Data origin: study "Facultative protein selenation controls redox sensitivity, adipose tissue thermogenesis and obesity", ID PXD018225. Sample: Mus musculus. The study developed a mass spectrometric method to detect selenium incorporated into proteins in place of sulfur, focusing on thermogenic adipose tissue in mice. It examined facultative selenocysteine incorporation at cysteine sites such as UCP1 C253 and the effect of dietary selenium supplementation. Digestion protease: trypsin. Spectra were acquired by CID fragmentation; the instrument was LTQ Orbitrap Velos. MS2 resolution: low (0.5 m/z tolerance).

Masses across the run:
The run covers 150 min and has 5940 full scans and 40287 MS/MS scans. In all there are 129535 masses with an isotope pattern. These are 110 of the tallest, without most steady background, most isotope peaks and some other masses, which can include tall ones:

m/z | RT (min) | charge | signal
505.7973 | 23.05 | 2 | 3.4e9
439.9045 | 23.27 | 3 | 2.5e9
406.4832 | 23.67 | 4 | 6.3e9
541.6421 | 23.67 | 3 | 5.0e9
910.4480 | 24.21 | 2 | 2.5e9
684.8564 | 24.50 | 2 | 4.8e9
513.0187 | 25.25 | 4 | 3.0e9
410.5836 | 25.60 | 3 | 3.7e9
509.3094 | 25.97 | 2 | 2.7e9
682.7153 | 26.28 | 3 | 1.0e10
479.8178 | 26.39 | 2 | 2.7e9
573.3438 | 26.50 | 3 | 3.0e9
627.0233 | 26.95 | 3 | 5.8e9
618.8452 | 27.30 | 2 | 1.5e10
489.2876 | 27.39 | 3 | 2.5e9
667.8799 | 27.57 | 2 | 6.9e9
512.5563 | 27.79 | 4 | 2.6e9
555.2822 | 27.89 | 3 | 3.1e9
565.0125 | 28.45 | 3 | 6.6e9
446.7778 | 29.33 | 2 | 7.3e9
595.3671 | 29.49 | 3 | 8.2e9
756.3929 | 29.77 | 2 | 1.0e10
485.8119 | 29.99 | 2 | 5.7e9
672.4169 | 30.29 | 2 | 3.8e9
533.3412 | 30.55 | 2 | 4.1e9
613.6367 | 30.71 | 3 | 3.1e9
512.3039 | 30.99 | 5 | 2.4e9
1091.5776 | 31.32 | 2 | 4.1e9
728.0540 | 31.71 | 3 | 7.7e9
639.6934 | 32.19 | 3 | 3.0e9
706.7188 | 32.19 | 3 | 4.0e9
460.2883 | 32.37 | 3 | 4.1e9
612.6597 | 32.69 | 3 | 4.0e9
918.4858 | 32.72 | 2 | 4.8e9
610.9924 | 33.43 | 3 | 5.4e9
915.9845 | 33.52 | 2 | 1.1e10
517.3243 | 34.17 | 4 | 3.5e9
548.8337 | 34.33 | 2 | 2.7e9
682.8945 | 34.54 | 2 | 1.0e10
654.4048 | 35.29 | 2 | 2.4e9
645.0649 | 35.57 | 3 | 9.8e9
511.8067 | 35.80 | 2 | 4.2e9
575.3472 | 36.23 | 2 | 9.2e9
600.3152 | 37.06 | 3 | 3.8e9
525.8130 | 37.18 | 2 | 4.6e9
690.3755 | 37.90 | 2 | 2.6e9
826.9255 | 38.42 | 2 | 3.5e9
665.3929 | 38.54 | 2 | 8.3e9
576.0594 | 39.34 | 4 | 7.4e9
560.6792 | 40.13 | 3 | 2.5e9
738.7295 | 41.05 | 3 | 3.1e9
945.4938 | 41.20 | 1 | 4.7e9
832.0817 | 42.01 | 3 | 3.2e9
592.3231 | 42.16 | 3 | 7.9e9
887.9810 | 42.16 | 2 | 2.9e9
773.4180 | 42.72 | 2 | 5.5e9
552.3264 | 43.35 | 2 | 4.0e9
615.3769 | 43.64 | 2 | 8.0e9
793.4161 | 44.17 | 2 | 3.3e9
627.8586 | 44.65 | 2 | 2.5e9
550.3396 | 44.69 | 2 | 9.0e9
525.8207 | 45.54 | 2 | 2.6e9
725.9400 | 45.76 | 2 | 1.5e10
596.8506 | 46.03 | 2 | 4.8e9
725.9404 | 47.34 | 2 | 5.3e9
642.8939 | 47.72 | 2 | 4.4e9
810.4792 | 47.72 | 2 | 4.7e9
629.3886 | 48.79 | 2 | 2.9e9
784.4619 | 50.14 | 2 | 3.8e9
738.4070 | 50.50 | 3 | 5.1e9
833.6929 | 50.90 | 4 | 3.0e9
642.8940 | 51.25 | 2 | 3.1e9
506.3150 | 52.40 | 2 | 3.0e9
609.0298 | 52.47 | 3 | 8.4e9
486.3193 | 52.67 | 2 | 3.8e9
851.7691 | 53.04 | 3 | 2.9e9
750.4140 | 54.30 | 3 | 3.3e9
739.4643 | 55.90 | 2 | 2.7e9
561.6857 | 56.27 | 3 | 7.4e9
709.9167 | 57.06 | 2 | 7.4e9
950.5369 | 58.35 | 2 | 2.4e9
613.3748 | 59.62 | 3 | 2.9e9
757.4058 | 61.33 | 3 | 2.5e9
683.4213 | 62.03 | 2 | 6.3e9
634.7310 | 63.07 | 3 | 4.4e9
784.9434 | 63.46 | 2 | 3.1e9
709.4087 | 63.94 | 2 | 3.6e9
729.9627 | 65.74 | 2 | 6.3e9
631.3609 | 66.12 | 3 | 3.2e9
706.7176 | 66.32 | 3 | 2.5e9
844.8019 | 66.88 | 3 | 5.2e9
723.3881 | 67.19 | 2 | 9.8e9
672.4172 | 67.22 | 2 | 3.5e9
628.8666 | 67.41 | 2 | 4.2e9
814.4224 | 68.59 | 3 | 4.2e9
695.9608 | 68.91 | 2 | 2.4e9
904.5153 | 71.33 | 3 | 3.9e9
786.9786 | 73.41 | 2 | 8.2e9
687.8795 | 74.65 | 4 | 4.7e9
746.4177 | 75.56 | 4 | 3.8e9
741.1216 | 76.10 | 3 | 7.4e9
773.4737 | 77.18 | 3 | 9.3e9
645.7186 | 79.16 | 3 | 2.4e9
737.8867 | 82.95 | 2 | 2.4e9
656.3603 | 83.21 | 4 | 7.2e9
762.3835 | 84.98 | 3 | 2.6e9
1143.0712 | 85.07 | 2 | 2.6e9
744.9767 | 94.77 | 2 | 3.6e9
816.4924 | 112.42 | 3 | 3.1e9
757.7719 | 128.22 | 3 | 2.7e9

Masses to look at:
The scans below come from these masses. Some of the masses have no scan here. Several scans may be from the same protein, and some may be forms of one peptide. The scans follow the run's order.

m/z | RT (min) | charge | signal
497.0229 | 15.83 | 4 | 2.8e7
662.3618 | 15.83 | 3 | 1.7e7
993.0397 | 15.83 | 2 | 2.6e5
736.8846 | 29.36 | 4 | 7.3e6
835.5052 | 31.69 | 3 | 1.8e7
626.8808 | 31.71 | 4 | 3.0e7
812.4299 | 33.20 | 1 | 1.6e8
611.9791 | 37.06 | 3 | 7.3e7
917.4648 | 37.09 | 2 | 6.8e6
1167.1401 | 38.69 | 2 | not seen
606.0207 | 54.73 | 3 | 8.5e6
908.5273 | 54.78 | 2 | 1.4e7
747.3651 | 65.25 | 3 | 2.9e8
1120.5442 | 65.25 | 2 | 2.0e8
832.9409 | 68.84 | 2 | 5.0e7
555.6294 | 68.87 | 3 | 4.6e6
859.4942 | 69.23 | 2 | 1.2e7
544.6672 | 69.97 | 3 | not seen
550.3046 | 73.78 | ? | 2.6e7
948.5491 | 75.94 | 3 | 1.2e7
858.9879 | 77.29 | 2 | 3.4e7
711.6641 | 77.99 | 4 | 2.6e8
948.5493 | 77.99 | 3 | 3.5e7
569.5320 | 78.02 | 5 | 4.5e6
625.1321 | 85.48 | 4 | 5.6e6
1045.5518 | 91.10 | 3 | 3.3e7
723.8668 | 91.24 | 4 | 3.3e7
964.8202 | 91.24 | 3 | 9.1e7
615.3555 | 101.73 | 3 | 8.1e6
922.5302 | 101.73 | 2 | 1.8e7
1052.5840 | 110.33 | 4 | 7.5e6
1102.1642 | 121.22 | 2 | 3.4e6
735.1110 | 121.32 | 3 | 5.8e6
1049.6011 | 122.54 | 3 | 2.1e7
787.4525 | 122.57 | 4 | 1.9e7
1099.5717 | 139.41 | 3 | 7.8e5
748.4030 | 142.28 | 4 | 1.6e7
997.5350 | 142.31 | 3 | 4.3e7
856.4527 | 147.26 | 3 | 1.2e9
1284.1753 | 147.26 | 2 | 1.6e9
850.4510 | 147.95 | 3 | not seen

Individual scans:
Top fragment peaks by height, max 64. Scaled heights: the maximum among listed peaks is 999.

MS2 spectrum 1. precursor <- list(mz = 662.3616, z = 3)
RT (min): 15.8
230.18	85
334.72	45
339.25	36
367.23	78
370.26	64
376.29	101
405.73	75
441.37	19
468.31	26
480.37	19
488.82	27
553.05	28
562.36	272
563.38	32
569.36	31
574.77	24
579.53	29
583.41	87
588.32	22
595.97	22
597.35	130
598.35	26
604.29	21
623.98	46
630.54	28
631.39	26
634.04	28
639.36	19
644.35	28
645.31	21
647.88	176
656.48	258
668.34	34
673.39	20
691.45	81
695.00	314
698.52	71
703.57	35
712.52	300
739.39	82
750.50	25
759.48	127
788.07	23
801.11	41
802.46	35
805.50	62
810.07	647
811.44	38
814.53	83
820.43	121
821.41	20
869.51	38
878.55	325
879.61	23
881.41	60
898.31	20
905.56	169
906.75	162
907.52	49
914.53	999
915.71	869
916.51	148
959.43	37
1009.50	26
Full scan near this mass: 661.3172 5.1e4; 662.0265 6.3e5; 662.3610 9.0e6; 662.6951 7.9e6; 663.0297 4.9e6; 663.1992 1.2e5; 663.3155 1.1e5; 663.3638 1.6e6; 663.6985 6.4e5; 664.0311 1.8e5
Candidates, best first: {"[TMT6plex]-HTEAAAAQREEWK[TMT6plex]": "99%"}
Protein: Heterogeneous nuclear ribonucleoprotein D0 (Hnrnpd, Q60668)
Explained peaks:
- b4++, 334.72
- a1, 339.25
- b1, 367.23
- b5++, 370.26
- y1, 376.29
- b6++, 405.73
- b2, 468.31
- y5++, 488.82
- y6++, 553.05
- y2, 562.36
- y2 13C, 563.38
- a3, 569.36
- b9++, 583.41
- y7++, 588.32
- b3, 597.35
- b3 13C, 598.35
- y8++, 623.98
- b10++, 647.88
- precursor-H2O+++, 656.48
- b4, 668.34
- y3-H2O, 673.39
- y3, 691.45
- y10++, 695.00
- b11++, 712.52
- b5, 739.39
- y11++, 759.48
- y4-H2O, 802.46
- b12++, 805.50
- y12++, 810.07
- y4, 820.43
- y4 13C, 821.41
- b7, 881.41
- b8, 1009.50

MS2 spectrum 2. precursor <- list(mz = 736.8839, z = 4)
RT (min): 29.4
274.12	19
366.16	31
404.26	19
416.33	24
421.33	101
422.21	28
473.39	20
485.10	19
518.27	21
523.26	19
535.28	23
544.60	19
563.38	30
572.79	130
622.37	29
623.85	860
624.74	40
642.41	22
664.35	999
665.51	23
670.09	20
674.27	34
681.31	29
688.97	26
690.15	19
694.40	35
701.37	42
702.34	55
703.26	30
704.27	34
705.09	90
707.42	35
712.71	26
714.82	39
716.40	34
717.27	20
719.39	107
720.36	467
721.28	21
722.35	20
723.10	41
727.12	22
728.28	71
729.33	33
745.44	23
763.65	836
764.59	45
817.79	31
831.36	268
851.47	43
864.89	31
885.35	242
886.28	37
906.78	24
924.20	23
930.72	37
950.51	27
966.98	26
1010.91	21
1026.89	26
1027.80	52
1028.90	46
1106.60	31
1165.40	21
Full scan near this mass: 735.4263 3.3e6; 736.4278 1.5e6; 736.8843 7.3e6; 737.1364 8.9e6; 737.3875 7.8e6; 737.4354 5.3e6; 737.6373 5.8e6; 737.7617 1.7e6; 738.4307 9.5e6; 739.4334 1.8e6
Candidates, best first: no reliable match

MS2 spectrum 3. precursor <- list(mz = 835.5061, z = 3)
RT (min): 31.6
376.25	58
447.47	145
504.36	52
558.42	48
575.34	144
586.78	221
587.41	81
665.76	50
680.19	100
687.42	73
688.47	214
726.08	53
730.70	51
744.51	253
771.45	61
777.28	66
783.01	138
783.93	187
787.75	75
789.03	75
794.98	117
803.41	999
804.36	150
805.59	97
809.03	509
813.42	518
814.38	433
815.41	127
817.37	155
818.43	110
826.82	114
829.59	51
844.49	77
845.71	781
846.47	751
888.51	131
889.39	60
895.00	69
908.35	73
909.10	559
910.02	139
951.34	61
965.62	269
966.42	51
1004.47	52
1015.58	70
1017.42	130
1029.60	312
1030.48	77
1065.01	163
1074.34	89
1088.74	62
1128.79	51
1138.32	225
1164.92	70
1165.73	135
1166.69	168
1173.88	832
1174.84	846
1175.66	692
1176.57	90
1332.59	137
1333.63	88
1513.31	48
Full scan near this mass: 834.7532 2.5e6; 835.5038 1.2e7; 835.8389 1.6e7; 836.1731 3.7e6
Candidates, best first: {"[TMT6plex]-VK[TMT6plex]K[TMT6plex]EWEEAELQAK[TMT6plex]": "99%"}
Protein: Amyloid beta precursor like protein 2 (Aplp2, Q06335)
Explained peaks:
- y1, 376.25
- y2, 447.47
- y3-NH3, 558.42
- y3, 575.34
- b4++, 586.78
- b5++, 680.19
- y4, 688.47
- b6++, 744.51
- b7++, 809.03
- y5, 817.37
- precursor-H2O+++, 829.59
- b8++, 844.49
- y6, 888.51
- y6 13C, 889.39
- b9++, 909.10
- b10++, 965.62
- y7, 1017.42
- b11++, 1029.60
- b12++, 1065.01
- y12++, 1088.74
- y9, 1332.59
- y9 13C, 1333.63

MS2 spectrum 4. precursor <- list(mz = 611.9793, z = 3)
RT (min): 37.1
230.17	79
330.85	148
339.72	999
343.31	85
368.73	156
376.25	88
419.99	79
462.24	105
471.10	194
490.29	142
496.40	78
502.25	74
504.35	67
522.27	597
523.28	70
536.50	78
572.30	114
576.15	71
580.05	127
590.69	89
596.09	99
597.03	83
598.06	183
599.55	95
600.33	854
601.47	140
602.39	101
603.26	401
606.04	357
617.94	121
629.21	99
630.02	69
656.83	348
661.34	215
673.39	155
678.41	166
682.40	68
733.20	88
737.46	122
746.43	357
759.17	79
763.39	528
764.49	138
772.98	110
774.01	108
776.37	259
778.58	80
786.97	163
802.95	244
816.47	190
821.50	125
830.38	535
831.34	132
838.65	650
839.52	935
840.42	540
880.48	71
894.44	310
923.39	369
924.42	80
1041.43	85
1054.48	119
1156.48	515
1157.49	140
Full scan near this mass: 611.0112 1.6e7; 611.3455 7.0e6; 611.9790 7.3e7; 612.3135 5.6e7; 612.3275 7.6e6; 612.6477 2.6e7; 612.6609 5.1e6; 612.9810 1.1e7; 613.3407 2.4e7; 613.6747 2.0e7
Candidates, best first: {"[TMT6plex]-LQEYMFDRPYSR": "99%"}
Protein: Metalloendopeptidase OMA1, mitochondrial (Oma1, Q9D8H7)
Explained peaks:
- y5++, 339.72
- b1, 343.31
- y4-H2O, 504.35
- y4, 522.27
- y4 13C, 523.28
- y8++, 536.50
- a3, 572.30
- b3, 600.33
- b3 13C, 601.47
- precursor-H2O+++, 606.04
- y9++, 617.94
- b8++, 656.83
- y5-NH3, 661.34
- y10-H2O++, 673.39
- y5, 678.41
- y10++, 682.40
- y11-H2O++, 737.46
- y11++, 746.43
- b4, 763.39
- b4 13C, 764.49
- y6-NH3, 776.37
- b10++, 786.97
- b11-H2O++, 821.50
- b11++, 830.38
- b5, 894.44
- b6, 1041.43
- y8-NH3, 1054.48
- b7, 1156.48
- b7 13C, 1157.49

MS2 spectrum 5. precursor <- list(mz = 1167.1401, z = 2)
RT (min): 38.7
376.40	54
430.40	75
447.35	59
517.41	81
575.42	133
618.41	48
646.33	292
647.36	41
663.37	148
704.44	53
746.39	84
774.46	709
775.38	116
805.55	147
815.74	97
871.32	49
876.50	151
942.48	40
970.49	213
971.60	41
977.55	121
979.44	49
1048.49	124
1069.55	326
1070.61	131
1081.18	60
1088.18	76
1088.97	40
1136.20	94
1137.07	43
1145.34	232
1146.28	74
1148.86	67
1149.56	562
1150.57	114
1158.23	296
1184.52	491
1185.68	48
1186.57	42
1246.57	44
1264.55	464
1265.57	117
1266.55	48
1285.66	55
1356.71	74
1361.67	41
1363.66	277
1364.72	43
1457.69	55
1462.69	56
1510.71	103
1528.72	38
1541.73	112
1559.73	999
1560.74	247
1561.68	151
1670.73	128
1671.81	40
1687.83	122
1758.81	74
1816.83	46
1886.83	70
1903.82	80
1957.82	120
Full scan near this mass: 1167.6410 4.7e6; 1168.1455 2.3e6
Candidates, best first: {"[TMT6plex]-SLSEQPVVDTATATEQAK[TMT6plex]": "99%"}
Protein: Negative elongation factor E (Nelfe, P19426)
Explained peaks:
- y1, 376.40
- y2, 447.35
- b3, 517.41
- y3 or y9++, 575.42
- a4, 618.41
- b4, 646.33
- b4 13C, 647.36
- y4, 704.44
- a5, 746.39
- b5, 774.46
- b5 13C, 775.38
- y5, 805.55
- b6, 871.32
- y6, 876.50
- a7, 942.48
- b7, 970.49
- b7 13C, 971.60
- y7, 977.55
- y8, 1048.49
- b8, 1069.55
- b8 13C, 1070.61
- y9, 1149.56
- y9 13C, 1150.57
- precursor-H2O++, 1158.23
- b9, 1184.52
- b9 13C, 1185.68
- y10-H2O, 1246.57
- y10, 1264.55
- y10 13C, 1265.57
- b10, 1285.66
- b11, 1356.71
- y11, 1363.66
- y11 13C, 1364.72
- b12, 1457.69
- y12, 1462.69
- b13-H2O, 1510.71
- b13, 1528.72
- y13-H2O, 1541.73
- y13, 1559.73
- y13 13C, 1560.74
- y14-NH3, 1670.73
- y14-NH3 13C, 1671.81
- y14, 1687.83
- b15, 1758.81
- y15, 1816.83
- y16, 1903.82
- b17, 1957.82

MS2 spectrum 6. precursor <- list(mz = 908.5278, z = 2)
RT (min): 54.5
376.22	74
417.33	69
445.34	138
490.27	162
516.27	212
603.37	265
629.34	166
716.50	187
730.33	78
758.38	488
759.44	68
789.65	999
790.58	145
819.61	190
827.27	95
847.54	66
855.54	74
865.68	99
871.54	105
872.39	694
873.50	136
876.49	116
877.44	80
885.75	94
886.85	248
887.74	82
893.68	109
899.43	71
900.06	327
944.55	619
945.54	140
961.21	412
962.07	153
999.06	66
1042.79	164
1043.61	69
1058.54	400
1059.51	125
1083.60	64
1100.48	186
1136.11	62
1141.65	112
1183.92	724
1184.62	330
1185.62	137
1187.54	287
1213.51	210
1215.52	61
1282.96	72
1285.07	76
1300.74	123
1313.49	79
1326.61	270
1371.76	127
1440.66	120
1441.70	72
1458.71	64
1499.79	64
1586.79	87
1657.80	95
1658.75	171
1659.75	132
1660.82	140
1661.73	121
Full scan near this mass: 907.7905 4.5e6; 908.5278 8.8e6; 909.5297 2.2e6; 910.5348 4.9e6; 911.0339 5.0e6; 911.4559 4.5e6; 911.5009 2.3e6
Candidates, best first: {"[TMT6plex]-SGAALENPMLLNK[TMT6plex]": "99%"}
Protein: Ubiquitin-like modifier-activating enzyme ATG7 (Atg7, Q9D906)
Explained peaks:
- y1, 376.22
- a3, 417.33
- b3, 445.34
- y2, 490.27
- b4, 516.27
- y3, 603.37
- b5, 629.34
- y4, 716.50
- a6, 730.33
- b6, 758.38
- b6 13C, 759.44
- y5, 847.54
- b7-NH3, 855.54
- b7, 872.39
- b7 13C, 873.50
- precursor-H2O++, 899.43
- y6, 944.55
- y6 13C, 945.54
- y7, 1058.54
- y7 13C, 1059.51
- b9-NH3, 1083.60
- b9, 1100.48
- y8, 1187.54
- b10, 1213.51
- y9, 1300.74
- b11, 1326.61
- y10, 1371.76
- b12, 1440.66
- b12 13C, 1441.70
- y12, 1499.79

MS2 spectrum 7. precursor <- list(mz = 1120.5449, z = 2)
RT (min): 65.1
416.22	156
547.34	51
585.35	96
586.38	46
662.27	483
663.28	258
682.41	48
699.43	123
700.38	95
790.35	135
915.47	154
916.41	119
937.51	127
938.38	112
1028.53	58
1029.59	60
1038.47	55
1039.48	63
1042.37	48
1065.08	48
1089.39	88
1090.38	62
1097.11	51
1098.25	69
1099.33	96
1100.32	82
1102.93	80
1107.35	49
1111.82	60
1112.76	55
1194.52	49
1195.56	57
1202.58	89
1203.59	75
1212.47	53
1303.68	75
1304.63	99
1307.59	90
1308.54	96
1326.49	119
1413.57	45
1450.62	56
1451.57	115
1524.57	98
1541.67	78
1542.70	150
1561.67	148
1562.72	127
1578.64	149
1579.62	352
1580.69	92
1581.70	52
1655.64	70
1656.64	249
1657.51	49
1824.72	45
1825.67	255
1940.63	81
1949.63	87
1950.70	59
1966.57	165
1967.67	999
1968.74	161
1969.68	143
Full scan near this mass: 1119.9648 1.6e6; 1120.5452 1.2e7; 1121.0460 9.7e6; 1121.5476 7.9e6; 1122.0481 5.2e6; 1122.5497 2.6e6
Candidates, best first: {"[TMT6plex]-ADMDQFTSSISENPVDVR": "99%"}
Protein: Amyloid beta precursor like protein 2 (Aplp2, Q06335)
Explained peaks:
- b2, 416.22
- b3, 547.34
- y5, 585.35
- y5 13C, 586.38
- b4, 662.27
- b4 13C, 663.28
- y6-NH3, 682.41
- y6, 699.43
- b5, 790.35
- y8, 915.47
- b6, 937.51
- y9, 1028.53
- b7, 1038.47
- b8-H2O, 1107.35
- b9-H2O, 1194.52
- b9-NH3, 1195.56
- y11, 1202.58
- y11 13C, 1203.59
- b9, 1212.47
- y12, 1303.68
- b10-H2O, 1307.59
- b10-NH3, 1308.54
- y13, 1450.62
- b12-NH3, 1524.57
- b12, 1541.67
- y14-NH3, 1561.67
- y14-NH3 13C, 1562.72
- y14, 1578.64
- b13, 1655.64
- y16, 1824.72

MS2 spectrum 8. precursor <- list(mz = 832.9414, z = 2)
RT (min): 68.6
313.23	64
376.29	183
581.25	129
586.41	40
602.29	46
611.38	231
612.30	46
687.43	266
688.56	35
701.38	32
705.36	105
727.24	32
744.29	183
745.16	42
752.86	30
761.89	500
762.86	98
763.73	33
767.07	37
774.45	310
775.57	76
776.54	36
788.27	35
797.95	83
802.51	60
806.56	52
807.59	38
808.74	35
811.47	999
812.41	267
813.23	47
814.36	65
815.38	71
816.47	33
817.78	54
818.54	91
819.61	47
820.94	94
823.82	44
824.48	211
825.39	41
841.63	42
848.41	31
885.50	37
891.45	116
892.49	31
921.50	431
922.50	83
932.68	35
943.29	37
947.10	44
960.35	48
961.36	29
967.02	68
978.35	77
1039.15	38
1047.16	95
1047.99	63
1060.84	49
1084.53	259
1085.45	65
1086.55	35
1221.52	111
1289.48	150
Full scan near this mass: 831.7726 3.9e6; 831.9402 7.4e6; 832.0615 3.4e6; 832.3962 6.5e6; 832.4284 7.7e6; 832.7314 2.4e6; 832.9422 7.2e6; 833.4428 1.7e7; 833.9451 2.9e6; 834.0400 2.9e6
Candidates, best first: {"[TMT6plex]-EAQEMAASQNK[TMT6plex]": "98%"}
Protein: E3 ubiquitin-protein ligase RNF212B (Rnf212b, D3Z423)
Explained peaks:
- y1, 376.29
- b4, 687.43
- b4 13C, 688.56
- y4, 705.36
- b5, 818.54
- b5 13C, 819.61
- b7-NH3, 943.29
- y7, 978.35
- b10, 1289.48

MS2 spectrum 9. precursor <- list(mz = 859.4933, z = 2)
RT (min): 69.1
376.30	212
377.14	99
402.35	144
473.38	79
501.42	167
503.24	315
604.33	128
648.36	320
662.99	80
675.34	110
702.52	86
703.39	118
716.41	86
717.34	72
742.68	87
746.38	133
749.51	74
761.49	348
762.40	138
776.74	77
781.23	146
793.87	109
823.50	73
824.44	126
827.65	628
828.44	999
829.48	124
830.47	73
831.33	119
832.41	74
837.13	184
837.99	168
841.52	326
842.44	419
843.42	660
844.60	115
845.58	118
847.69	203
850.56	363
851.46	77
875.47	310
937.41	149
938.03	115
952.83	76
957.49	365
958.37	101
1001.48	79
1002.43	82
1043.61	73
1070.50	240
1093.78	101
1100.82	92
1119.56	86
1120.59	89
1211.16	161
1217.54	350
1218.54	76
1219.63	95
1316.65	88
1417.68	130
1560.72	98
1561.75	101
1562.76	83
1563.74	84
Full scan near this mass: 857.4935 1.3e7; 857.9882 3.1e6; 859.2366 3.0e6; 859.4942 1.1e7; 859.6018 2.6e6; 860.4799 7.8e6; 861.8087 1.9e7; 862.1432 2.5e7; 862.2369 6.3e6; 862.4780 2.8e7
Candidates, best first: {"[TMT6plex]-ATVFLNPAAC[Nethylmaleimide]K[TMT6plex]": "99%"}
Protein: Acylglycerol kinase, mitochondrial (Agk, Q9ESW4)
Explained peaks:
- y1, 376.30
- b2, 402.35
- a3, 473.38
- b3, 501.42
- y2, 604.33
- b4, 648.36
- y3, 675.34
- y4, 746.38
- b5, 761.49
- b5 13C, 762.40
- y5, 843.42
- y5 13C, 844.60
- precursor-H2O++, 850.56
- b6, 875.47
- y6, 957.49
- y6 13C, 958.37
- b8, 1043.61
- y7, 1070.50
- y8, 1217.54
- y8 13C, 1218.54
- y9, 1316.65
- y10, 1417.68

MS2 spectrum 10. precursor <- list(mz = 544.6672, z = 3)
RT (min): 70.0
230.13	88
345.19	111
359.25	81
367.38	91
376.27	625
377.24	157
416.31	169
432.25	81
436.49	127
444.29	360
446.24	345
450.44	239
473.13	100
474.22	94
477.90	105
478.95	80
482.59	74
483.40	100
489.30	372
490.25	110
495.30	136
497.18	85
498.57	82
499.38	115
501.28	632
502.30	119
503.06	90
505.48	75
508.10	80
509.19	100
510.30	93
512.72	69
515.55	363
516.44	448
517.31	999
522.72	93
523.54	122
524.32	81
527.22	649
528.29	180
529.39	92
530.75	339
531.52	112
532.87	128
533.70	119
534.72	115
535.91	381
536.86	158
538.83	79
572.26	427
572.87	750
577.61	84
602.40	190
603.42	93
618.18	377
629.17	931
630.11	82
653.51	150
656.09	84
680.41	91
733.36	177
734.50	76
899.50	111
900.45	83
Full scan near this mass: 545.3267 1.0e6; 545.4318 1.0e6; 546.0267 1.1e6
Candidates, best first: unassigned

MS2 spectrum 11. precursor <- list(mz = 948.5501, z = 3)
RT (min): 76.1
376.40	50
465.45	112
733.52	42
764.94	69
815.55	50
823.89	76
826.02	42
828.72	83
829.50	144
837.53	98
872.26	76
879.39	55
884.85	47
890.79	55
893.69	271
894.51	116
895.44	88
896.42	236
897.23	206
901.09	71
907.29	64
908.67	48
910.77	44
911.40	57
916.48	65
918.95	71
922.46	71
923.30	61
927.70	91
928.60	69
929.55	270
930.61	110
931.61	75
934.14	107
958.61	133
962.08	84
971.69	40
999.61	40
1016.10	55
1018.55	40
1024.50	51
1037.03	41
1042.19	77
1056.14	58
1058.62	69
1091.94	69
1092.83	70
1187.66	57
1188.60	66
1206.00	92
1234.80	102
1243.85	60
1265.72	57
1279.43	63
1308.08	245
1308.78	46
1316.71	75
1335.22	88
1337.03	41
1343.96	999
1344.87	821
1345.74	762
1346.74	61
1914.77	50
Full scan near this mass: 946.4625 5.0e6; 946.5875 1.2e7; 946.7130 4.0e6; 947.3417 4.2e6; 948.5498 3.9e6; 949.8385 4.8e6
Candidates, best first: {"[TMT6plex]-GFC[Nethylmaleimide]FITFK[TMT6plex]EEEPVK[TMT6plex]K[TMT6plex]": "99%"}
Protein: Heterogeneous nuclear ribonucleoprotein D0 (Hnrnpd, Q60668)
Explained peaks:
- y1, 376.40
- y4++, 465.45
- y2, 733.52
- y3-NH3, 815.55
- y8-H2O++ or b9++, 828.72
- y8++, 837.53
- b10++, 893.69
- b5, 922.46
- y4, 929.55
- y4 13C, 930.61
- b13++, 1056.14
- y5, 1058.62
- y12++, 1091.94
- y6, 1187.66
- y13++, 1206.00
- b14++, 1234.80
- y14++, 1279.43
- y7, 1316.71
- b11, 1914.77

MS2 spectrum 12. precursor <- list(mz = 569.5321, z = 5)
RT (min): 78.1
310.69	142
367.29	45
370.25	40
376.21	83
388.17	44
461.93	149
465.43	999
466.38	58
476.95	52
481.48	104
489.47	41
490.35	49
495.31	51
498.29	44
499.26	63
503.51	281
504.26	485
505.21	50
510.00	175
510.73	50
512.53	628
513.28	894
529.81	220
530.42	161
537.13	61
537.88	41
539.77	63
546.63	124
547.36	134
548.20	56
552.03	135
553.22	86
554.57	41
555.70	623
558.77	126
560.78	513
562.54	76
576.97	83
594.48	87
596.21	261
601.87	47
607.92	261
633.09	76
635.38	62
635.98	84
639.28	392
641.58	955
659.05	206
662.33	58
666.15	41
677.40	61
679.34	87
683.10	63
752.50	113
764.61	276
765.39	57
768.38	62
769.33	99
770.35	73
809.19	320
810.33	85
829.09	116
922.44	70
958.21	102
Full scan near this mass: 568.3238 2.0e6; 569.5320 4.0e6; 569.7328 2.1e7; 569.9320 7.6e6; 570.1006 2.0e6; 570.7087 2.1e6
Same neutral mass as scan 11, at another charge, but 2 min later. The peaks in common include scan 11's b5, y1 and y4++.
Candidates, best first: {"[TMT6plex]-GFC[Nethylmaleimide]FITFK[TMT6plex]EEEPVK[TMT6plex]K[TMT6plex]": "99%"}
Protein: Heterogeneous nuclear ribonucleoprotein D0 (Hnrnpd, Q60668)
Explained peaks:
- y1, 376.21
- y4++, 465.43
- y5++, 529.81
- b7-H2O++, 576.97
- y6++, 594.48
- y9+++, 607.92
- y10+++, 641.58
- y7++, 659.05
- b3, 662.33
- y11+++, 679.34
- b8++, 764.61
- b4, 809.19
- b4 13C, 810.33
- b9++, 829.09
- b5, 922.44
- b11++, 958.21

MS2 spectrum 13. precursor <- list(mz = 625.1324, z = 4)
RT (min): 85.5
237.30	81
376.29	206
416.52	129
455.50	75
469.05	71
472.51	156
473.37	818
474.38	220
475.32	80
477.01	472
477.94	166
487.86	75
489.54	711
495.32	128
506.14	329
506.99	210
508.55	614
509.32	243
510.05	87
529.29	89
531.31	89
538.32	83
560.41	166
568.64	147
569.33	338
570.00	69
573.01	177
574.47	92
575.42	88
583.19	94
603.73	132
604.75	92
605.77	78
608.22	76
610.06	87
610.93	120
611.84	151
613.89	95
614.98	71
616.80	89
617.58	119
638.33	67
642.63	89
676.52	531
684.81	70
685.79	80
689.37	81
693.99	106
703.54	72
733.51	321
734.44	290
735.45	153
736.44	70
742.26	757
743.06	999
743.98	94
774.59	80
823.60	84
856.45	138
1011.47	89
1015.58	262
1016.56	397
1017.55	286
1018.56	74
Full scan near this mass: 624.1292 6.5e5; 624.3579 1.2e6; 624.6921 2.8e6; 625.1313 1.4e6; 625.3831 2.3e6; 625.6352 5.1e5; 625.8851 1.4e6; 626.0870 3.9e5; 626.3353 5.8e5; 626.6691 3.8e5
Candidates, best first: {"[TMT6plex]-APAPPAPLAPPAPPAPPALTPK[TMT6plex]": "90%"}
Protein: EH domain-binding protein 1 (Ehbp1, Q69ZW3)
Explained peaks:
- y2++, 237.30
- y1, 376.29
- y2, 473.37
- y2 13C, 474.38
- y7++, 477.01
- b9++, 508.55
- a4, 538.32
- y3, 574.47
- b13++, 689.37
- y13++, 742.26
- b9, 1015.58

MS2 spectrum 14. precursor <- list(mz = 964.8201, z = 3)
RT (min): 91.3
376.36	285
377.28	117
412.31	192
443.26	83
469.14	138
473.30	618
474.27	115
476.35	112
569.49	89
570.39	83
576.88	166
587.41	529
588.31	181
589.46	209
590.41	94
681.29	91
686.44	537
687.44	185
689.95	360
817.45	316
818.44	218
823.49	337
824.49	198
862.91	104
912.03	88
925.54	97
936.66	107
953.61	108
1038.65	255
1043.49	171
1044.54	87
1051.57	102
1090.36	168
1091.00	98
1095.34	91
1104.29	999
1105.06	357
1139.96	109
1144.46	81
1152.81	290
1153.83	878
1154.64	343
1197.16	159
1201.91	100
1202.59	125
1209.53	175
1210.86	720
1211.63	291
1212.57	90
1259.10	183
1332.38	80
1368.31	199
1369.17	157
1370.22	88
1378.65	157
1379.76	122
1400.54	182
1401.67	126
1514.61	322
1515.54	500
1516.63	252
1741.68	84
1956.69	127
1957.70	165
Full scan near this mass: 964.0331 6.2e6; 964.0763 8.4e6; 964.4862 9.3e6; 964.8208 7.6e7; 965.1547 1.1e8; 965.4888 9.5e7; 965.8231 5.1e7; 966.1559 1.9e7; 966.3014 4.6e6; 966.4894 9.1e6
Candidates, best first: {"[TMT6plex]-FVLC[Nethylmaleimide]PEC[Nethylmaleimide]ENPETDLHVNPK[TMT6plex]": "99%"}
Protein: Eukaryotic translation initiation factor 5 (Eif5, P59325)
Explained peaks:
- y1, 376.36
- y5++, 412.31
- y2, 473.30
- y2 13C, 474.27
- b2, 476.35
- y8++, 576.88
- y3, 587.41
- y3 13C, 588.31
- b3, 589.46
- b3 13C, 590.41
- y4, 686.44
- y4 13C, 687.44
- y10++, 689.95
- b4, 817.45
- y5, 823.49
- y5 13C, 824.49
- y13++, 925.54
- y6, 936.66
- y15++, 1038.65
- b6, 1043.49
- b6 13C, 1044.54
- y7, 1051.57
- b15++, 1104.29
- y16++ or y8, 1152.81
- b16++, 1153.83
- y17++, 1209.53
- b17++, 1210.86
- b18++ or y18++, 1259.10
- y10, 1378.65
- y10 13C, 1379.76
- b8, 1400.54
- b8 13C, 1401.67
- b9, 1514.61

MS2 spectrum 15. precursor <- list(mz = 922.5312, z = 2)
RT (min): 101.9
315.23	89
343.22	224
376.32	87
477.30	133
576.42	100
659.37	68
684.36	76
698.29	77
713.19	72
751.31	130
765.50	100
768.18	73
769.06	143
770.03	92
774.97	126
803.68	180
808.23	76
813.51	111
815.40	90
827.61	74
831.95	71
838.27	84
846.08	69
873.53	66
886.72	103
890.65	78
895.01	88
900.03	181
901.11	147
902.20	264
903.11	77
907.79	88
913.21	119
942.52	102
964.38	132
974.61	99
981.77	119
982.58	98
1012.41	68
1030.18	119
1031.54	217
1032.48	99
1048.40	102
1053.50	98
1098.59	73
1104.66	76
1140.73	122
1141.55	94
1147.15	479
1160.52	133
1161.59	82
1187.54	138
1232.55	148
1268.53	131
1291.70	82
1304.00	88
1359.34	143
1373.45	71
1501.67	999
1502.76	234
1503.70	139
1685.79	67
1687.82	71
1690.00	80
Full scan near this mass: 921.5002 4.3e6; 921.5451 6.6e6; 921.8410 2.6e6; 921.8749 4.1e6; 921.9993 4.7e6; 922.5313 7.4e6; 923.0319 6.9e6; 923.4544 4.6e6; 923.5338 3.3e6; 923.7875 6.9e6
Candidates, best first: {"[TMT6plex]-LPLMEC[Nethylmaleimide]VQVTK[TMT6plex]": "99%"}
Protein: ATP-dependent 6-phosphofructokinase, liver type (Pfkl, P12382) (or a close relative)
Explained peaks:
- a1, 315.23
- b1, 343.22
- y1, 376.32
- y2, 477.30
- y3, 576.42
- b4, 684.36
- y10++, 751.31
- y5, 803.68
- b5, 813.51
- y6, 1031.54
- y6 13C, 1032.48
- b7, 1140.73
- b7 13C, 1141.55
- y7, 1160.52
- y7 13C, 1161.59
- b8, 1268.53
- y8, 1291.70
- y10, 1501.67
- y10 13C, 1502.76

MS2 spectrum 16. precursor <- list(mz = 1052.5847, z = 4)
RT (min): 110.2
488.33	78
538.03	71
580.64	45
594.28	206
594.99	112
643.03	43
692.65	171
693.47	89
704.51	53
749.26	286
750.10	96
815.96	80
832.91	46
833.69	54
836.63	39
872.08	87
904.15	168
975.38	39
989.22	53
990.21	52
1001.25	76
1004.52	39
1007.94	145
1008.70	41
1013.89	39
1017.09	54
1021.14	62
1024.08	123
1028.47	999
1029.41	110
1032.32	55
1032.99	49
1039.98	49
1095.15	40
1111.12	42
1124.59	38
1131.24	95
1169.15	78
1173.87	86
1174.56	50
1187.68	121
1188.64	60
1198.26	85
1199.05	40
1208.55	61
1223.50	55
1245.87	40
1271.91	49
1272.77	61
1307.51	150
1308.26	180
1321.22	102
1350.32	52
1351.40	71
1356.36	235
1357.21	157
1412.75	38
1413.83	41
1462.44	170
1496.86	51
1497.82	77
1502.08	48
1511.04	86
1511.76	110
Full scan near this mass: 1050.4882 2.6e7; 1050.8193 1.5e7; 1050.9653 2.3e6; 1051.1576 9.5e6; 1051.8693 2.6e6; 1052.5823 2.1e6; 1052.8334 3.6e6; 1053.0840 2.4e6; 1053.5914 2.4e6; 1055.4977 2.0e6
Candidates, best first: {"[TMT6plex]-MK[TMT6plex]QEVLPVLPAPQK[TMT6plex]ESAEQEGFADILS[Phospho]QK[TMT6plex]": "40%", "[TMT6plex]-MK[TMT6plex]QEVLPVLPAPQK[TMT6plex]ES[Phospho]AEQEGFADILSQK[TMT6plex]": "25%", "other": "35%"}
The site of the modification is ambiguous.
Protein: Endoplasmic reticulum mannosyl-oligosaccharide 1,2-alpha-mannosidase (Man1b1, A2AJ15), if the peptide is right
Explained peaks, assuming the first:
- b4++, 488.33
- b5++, 538.03
- b6++, 594.28
- b7++, 643.03
- b8++, 692.65
- b9++, 749.26
- y20-H3PO4+++ or y19+++, 872.08
- y23+++, 1007.94
- precursor-H3PO4++++, 1028.47
- y17-H3PO4++, 1174.56
- b6, 1187.68
- y19++ or y20-H3PO4++, 1307.51
- y20++, 1356.36
- y21++, 1412.75
- y22++, 1462.44
- b9, 1496.86
- y23++, 1511.04

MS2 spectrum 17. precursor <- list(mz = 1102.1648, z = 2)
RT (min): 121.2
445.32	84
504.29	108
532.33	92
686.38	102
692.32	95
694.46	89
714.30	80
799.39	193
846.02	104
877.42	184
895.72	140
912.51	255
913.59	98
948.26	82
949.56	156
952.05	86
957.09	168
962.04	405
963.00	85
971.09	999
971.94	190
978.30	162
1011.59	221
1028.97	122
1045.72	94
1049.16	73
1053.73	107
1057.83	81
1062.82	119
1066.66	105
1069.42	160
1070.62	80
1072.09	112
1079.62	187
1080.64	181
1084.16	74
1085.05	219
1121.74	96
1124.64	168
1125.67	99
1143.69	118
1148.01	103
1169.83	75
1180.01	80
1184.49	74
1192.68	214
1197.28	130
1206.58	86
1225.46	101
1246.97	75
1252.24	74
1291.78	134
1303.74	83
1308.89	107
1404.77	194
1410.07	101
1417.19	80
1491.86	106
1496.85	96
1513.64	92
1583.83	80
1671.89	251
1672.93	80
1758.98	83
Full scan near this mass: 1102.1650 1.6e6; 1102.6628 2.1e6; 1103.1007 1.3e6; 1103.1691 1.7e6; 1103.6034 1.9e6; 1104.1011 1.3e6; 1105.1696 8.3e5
Candidates, best first: {"[TMT6plex]-GASSPGILVLTTGLSK[TMT6plex]PF": "99%"}
Protein: Rho guanine nucleotide exchange factor 7 (Arhgef7, Q9ES28)
Explained peaks:
- b3, 445.32
- a4, 504.29
- b4, 532.33
- b6, 686.38
- b7, 799.39
- y6, 877.42
- b8, 912.51
- b8 13C, 913.59
- b16-H2O++, 962.04
- b16++, 971.09
- b9, 1011.59
- y8, 1079.62
- b10, 1124.64
- b10 13C, 1125.67
- y9, 1192.68
- y10, 1291.78
- y11, 1404.77
- b14, 1496.85
- b15, 1583.83
- y14, 1671.89
- y14 13C, 1672.93
- y15, 1758.98

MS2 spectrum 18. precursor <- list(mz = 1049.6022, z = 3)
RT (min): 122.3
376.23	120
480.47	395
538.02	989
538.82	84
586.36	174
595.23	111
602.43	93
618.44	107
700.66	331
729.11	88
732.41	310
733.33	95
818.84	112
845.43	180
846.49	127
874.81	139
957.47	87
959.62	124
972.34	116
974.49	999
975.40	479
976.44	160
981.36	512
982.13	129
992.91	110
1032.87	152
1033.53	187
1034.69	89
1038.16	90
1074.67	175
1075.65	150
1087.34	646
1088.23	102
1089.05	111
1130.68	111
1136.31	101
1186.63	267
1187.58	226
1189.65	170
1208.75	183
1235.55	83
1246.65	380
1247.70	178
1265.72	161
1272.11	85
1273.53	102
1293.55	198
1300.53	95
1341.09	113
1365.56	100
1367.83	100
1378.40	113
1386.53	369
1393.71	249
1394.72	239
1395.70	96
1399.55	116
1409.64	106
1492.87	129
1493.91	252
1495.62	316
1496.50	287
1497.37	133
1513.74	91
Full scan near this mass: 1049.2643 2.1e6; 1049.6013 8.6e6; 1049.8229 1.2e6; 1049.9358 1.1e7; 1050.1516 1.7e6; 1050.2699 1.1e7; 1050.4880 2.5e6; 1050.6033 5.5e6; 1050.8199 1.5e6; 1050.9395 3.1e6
Candidates, best first: {"[TMT6plex]-GMSLNLEPDNVGVVVFGN[Deamidated]DK[TMT6plex]LIK[TMT6plex]": "99%"}
Protein: ATP synthase F(1) complex subunit alpha, mitochondrial (Atp5f1a, Q03265)
Explained peaks:
- y1, 376.23
- y4++, 480.47
- y5++, 538.02
- y3, 602.43
- b4, 618.44
- b11++, 700.66
- b12++, 729.11
- b5, 732.41
- b5 13C, 733.33
- b14-H2O++, 818.84
- b6, 845.43
- y12++, 874.81
- b7-NH3, 957.47
- y4, 959.62
- b7, 974.49
- b7 13C, 975.40
- y14++, 981.36
- y5, 1074.67
- y5 13C, 1075.65
- y16++, 1087.34
- b9, 1186.63
- b9 13C, 1187.58
- y6, 1189.65
- y7, 1246.65
- y7 13C, 1247.70
- b20++, 1273.53
- b10, 1300.53
- y21++, 1365.56
- b22++, 1386.53
- y8, 1393.71
- y8 13C, 1394.72
- b11, 1399.55
- y9, 1492.87

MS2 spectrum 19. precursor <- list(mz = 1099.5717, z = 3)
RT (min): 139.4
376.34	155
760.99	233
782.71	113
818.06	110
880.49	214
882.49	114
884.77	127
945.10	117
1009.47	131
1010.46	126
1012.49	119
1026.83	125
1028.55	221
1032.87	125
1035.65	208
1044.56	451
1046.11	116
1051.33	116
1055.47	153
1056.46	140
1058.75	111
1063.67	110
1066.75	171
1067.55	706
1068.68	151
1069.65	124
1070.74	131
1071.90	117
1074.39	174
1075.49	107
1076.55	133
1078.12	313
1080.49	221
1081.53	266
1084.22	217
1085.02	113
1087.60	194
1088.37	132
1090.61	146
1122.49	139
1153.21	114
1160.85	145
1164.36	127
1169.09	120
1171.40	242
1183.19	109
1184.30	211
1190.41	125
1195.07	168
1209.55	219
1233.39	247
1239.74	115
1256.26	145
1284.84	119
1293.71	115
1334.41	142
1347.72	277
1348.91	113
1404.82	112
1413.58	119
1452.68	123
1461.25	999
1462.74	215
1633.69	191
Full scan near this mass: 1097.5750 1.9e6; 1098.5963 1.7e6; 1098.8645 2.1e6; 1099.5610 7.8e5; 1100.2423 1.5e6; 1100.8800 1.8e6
Candidates, best first: {"[TMT6plex]-VGSATGC[Nethylmaleimide]TDFNLIVQNLEAENYNIK[TMT6plex]": "90%"}
Protein: OTU domain-containing protein 3 (Otud3, B1AZ99)
Explained peaks:
- y1, 376.34
- b12++, 760.99
- y5, 880.49
- y6, 1009.47
- b17-H2O++, 1035.65
- b17++, 1044.56
- y16-H2O++ or y16-NH3++, 1067.55
- y16++, 1076.55
- y7, 1080.49
- y18++, 1184.30
- y8, 1209.55
- b22++, 1347.72
- b23++, 1404.82
- b24++, 1461.25
- b13, 1633.69

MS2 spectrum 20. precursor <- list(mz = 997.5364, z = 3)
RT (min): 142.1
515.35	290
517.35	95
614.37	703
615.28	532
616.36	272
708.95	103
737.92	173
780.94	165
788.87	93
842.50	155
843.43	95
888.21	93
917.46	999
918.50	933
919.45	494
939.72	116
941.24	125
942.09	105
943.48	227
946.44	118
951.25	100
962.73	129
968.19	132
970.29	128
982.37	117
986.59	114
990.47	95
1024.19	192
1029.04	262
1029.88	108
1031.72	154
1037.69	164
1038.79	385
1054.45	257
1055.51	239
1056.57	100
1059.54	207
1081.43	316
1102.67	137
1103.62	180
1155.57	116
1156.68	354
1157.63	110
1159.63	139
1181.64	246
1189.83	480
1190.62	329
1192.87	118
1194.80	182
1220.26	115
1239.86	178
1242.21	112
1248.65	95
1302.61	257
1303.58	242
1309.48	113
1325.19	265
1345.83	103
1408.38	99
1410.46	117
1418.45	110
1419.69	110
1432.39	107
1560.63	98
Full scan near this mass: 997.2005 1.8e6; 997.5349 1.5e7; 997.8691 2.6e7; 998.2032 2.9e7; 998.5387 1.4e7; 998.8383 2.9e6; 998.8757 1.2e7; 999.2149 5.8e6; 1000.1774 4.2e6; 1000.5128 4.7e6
Candidates, best first: {"[TMT6plex]-DGLVPMFINTNSGLFTHPGVFTLGAR": "90%"}
Protein: Endoplasmic reticulum mannosyl-oligosaccharide 1,2-alpha-mannosidase (Man1b1, A2AJ15)
Explained peaks:
- b3, 515.35
- y5, 517.35
- b4, 614.37
- b13++, 788.87
- b6, 842.50
- b6 13C, 843.43
- y17++, 888.21
- y9, 917.46
- b17++, 1037.69
- y10, 1054.45
- b8, 1102.67
- y11, 1155.57
- y12, 1302.61
- y12 13C, 1303.58

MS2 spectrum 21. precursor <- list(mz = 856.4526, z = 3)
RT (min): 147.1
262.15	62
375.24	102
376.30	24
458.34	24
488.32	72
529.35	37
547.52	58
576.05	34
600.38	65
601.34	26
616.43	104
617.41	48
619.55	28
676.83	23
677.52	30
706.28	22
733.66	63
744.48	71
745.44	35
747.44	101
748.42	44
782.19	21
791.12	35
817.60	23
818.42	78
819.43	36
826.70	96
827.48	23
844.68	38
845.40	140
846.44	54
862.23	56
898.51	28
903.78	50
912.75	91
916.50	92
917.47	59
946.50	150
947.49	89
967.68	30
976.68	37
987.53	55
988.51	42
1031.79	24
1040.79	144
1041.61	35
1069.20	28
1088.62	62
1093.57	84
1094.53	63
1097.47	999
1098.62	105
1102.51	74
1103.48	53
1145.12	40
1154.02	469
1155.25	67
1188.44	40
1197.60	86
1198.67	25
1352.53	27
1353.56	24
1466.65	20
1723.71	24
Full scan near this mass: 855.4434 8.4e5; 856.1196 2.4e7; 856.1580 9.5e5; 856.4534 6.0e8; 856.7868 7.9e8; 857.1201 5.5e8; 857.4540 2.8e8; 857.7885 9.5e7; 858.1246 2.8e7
Candidates, best first: {"[TMT6plex]-EVAAFAQFGSDLDAATQQLLSR": "99%"}
Protein: ATP synthase F(1) complex subunit alpha, mitochondrial (Atp5f1a, Q03265)
Explained peaks:
- y2, 262.15
- y3, 375.24
- y3 13C, 376.30
- b2, 458.34
- y4, 488.32
- b3, 529.35
- b4, 600.38
- b4 13C, 601.34
- y5, 616.43
- y5 13C, 617.41
- b11++, 676.83
- y6, 744.48
- y6 13C, 745.44
- b5, 747.44
- b5 13C, 748.42
- b13++, 791.12
- b14-H2O++, 817.60
- b6, 818.42
- b6 13C, 819.43
- b14++, 826.70
- y7, 845.40
- y7 13C, 846.44
- y8-H2O, 898.51
- b16++, 912.75
- y8, 916.50
- y8 13C, 917.47
- b7, 946.50
- b7 13C, 947.49
- b17++, 976.68
- y9, 987.53
- y9 13C, 988.51
- b18++, 1040.79
- b8, 1093.57
- b8 13C, 1094.53
- b19++, 1097.47
- y10, 1102.51
- y10 13C, 1103.48
- b20++, 1154.02
- b21++ or y11-H2O, 1197.60
- b11, 1352.53
- b11 13C, 1353.56

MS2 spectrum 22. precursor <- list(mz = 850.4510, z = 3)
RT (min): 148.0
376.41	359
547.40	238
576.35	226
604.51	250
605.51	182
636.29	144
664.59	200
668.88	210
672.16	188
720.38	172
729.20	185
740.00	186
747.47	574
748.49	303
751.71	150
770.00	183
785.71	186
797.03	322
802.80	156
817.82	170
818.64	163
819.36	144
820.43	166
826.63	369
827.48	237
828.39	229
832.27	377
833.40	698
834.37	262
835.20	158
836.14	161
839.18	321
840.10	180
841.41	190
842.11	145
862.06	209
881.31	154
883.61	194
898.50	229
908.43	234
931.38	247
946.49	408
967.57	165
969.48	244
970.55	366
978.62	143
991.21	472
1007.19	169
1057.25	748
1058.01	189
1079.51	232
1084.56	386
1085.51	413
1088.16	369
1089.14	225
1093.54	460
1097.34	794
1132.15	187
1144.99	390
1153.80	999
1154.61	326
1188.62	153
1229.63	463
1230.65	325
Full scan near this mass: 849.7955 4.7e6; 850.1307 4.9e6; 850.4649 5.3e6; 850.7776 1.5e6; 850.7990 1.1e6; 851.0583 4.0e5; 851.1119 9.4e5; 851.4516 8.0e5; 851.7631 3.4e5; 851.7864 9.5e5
Candidates, best first: {"[TMT6plex]-EVAAFAQFGSDLDAAT[Dehydrated]QQLLSR": "30%", "[TMT6plex]-EVAAFAQFGSDLDAATQQLLS[Dehydrated]R": "5%", "other": "65%"}
The site of the modification is ambiguous.
Protein: ATP synthase F(1) complex subunit alpha, mitochondrial (Atp5f1a, Q03265), if the peptide is right
Explained peaks, assuming the first:
- b5, 747.47
- b5 13C, 748.49
- y15++, 802.80
- b14++, 826.63
- b15++, 862.06
- y8, 898.50
- b7, 946.49
- b17++, 967.57
- y9, 969.48
- y10, 1084.56
- b19++, 1088.16
- b8, 1093.54
- b20++, 1144.99

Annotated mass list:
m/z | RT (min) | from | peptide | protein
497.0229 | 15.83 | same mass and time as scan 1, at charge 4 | [TMT6plex]-HTEAAAAQREEWK[TMT6plex] | Hnrnpd
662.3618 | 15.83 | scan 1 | [TMT6plex]-HTEAAAAQREEWK[TMT6plex] | Hnrnpd
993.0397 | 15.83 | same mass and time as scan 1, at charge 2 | [TMT6plex]-HTEAAAAQREEWK[TMT6plex] | Hnrnpd
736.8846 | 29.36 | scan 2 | unlabelled | -
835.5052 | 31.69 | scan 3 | [TMT6plex]-VK[TMT6plex]K[TMT6plex]EWEEAELQAK[TMT6plex] | Aplp2
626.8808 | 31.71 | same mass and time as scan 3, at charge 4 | [TMT6plex]-VK[TMT6plex]K[TMT6plex]EWEEAELQAK[TMT6plex] | Aplp2
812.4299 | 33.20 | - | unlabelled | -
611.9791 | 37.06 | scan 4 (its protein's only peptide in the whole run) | [TMT6plex]-LQEYMFDRPYSR | Oma1 (rests on one peptide)
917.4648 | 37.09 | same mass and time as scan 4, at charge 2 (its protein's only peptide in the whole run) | [TMT6plex]-LQEYMFDRPYSR | Oma1 (rests on one peptide)
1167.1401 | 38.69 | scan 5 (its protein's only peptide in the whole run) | [TMT6plex]-SLSEQPVVDTATATEQAK[TMT6plex] | Nelfe (rests on one peptide)
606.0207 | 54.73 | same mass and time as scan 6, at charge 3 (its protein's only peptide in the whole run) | [TMT6plex]-SGAALENPMLLNK[TMT6plex] | Atg7 (rests on one peptide)
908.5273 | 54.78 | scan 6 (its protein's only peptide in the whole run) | [TMT6plex]-SGAALENPMLLNK[TMT6plex] | Atg7 (rests on one peptide)
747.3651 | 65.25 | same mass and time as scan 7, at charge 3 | [TMT6plex]-ADMDQFTSSISENPVDVR | Aplp2
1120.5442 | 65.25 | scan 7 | [TMT6plex]-ADMDQFTSSISENPVDVR | Aplp2
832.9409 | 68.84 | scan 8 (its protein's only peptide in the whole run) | [TMT6plex]-EAQEMAASQNK[TMT6plex] | Rnf212b (rests on one peptide)
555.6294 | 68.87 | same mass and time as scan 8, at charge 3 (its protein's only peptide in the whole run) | [TMT6plex]-EAQEMAASQNK[TMT6plex] | Rnf212b (rests on one peptide)
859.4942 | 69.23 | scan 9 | [TMT6plex]-ATVFLNPAAC[Nethylmaleimide]K[TMT6plex] | Agk
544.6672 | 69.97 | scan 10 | unlabelled | -
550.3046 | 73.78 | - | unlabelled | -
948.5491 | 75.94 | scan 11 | [TMT6plex]-GFC[Nethylmaleimide]FITFK[TMT6plex]EEEPVK[TMT6plex]K[TMT6plex] | Hnrnpd
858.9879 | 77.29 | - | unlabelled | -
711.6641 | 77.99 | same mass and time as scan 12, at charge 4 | [TMT6plex]-GFC[Nethylmaleimide]FITFK[TMT6plex]EEEPVK[TMT6plex]K[TMT6plex] | Hnrnpd
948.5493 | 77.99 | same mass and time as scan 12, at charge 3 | [TMT6plex]-GFC[Nethylmaleimide]FITFK[TMT6plex]EEEPVK[TMT6plex]K[TMT6plex] | Hnrnpd
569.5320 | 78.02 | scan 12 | [TMT6plex]-GFC[Nethylmaleimide]FITFK[TMT6plex]EEEPVK[TMT6plex]K[TMT6plex] | Hnrnpd
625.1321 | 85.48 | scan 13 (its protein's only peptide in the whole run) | [TMT6plex]-APAPPAPLAPPAPPAPPALTPK[TMT6plex] | Ehbp1 (rests on one peptide)
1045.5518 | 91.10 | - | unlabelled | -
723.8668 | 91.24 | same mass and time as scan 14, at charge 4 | [TMT6plex]-FVLC[Nethylmaleimide]PEC[Nethylmaleimide]ENPETDLHVNPK[TMT6plex] | Eif5
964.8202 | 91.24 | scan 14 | [TMT6plex]-FVLC[Nethylmaleimide]PEC[Nethylmaleimide]ENPETDLHVNPK[TMT6plex] | Eif5
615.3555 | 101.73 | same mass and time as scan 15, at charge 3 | [TMT6plex]-LPLMEC[Nethylmaleimide]VQVTK[TMT6plex] | Pfkl (or a close relative)
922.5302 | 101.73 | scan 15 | [TMT6plex]-LPLMEC[Nethylmaleimide]VQVTK[TMT6plex] | Pfkl (or a close relative)
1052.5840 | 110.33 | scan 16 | [TMT6plex]-MK[TMT6plex]QEVLPVLPAPQK[TMT6plex]ESAEQEGFADILS[Phospho]QK[TMT6plex] (only a guess) | Man1b1, if the peptide is right
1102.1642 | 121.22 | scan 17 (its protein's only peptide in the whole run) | [TMT6plex]-GASSPGILVLTTGLSK[TMT6plex]PF | Arhgef7 (rests on one peptide)
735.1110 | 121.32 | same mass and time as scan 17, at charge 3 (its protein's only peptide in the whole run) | [TMT6plex]-GASSPGILVLTTGLSK[TMT6plex]PF | Arhgef7 (rests on one peptide)
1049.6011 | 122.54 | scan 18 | [TMT6plex]-GMSLNLEPDNVGVVVFGN[Deamidated]DK[TMT6plex]LIK[TMT6plex] | Atp5f1a
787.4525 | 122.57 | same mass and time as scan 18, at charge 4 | [TMT6plex]-GMSLNLEPDNVGVVVFGN[Deamidated]DK[TMT6plex]LIK[TMT6plex] | Atp5f1a
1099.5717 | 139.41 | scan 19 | [TMT6plex]-VGSATGC[Nethylmaleimide]TDFNLIVQNLEAENYNIK[TMT6plex] | Otud3
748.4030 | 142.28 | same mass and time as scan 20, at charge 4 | [TMT6plex]-DGLVPMFINTNSGLFTHPGVFTLGAR | Man1b1
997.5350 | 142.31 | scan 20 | [TMT6plex]-DGLVPMFINTNSGLFTHPGVFTLGAR | Man1b1
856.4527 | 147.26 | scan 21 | [TMT6plex]-EVAAFAQFGSDLDAATQQLLSR | Atp5f1a
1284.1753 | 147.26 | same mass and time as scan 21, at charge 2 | [TMT6plex]-EVAAFAQFGSDLDAATQQLLSR | Atp5f1a
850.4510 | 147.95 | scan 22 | [TMT6plex]-EVAAFAQFGSDLDAAT[Dehydrated]QQLLSR (only a guess) | Atp5f1a, if the peptide is right

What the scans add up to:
- Scans 1, 11 and 12: 2 peptides of Heterogeneous nuclear ribonucleoprotein D0 (Hnrnpd, Q60668). These scans cover residues 86-98 and 224-238 of its 355 residues.
- Scans 3 and 7: 2 peptides of Amyloid beta precursor like protein 2 (Aplp2, Q06335). These scans cover residues 352-364 and 514-531 of its 707 residues.
- Scans 18 and 21: 2 peptides of ATP synthase F(1) complex subunit alpha, mitochondrial (Atp5f1a, Q03265). These scans cover residues 104-126 and 442-463 of its 553 residues. Scan 22 may belong here too.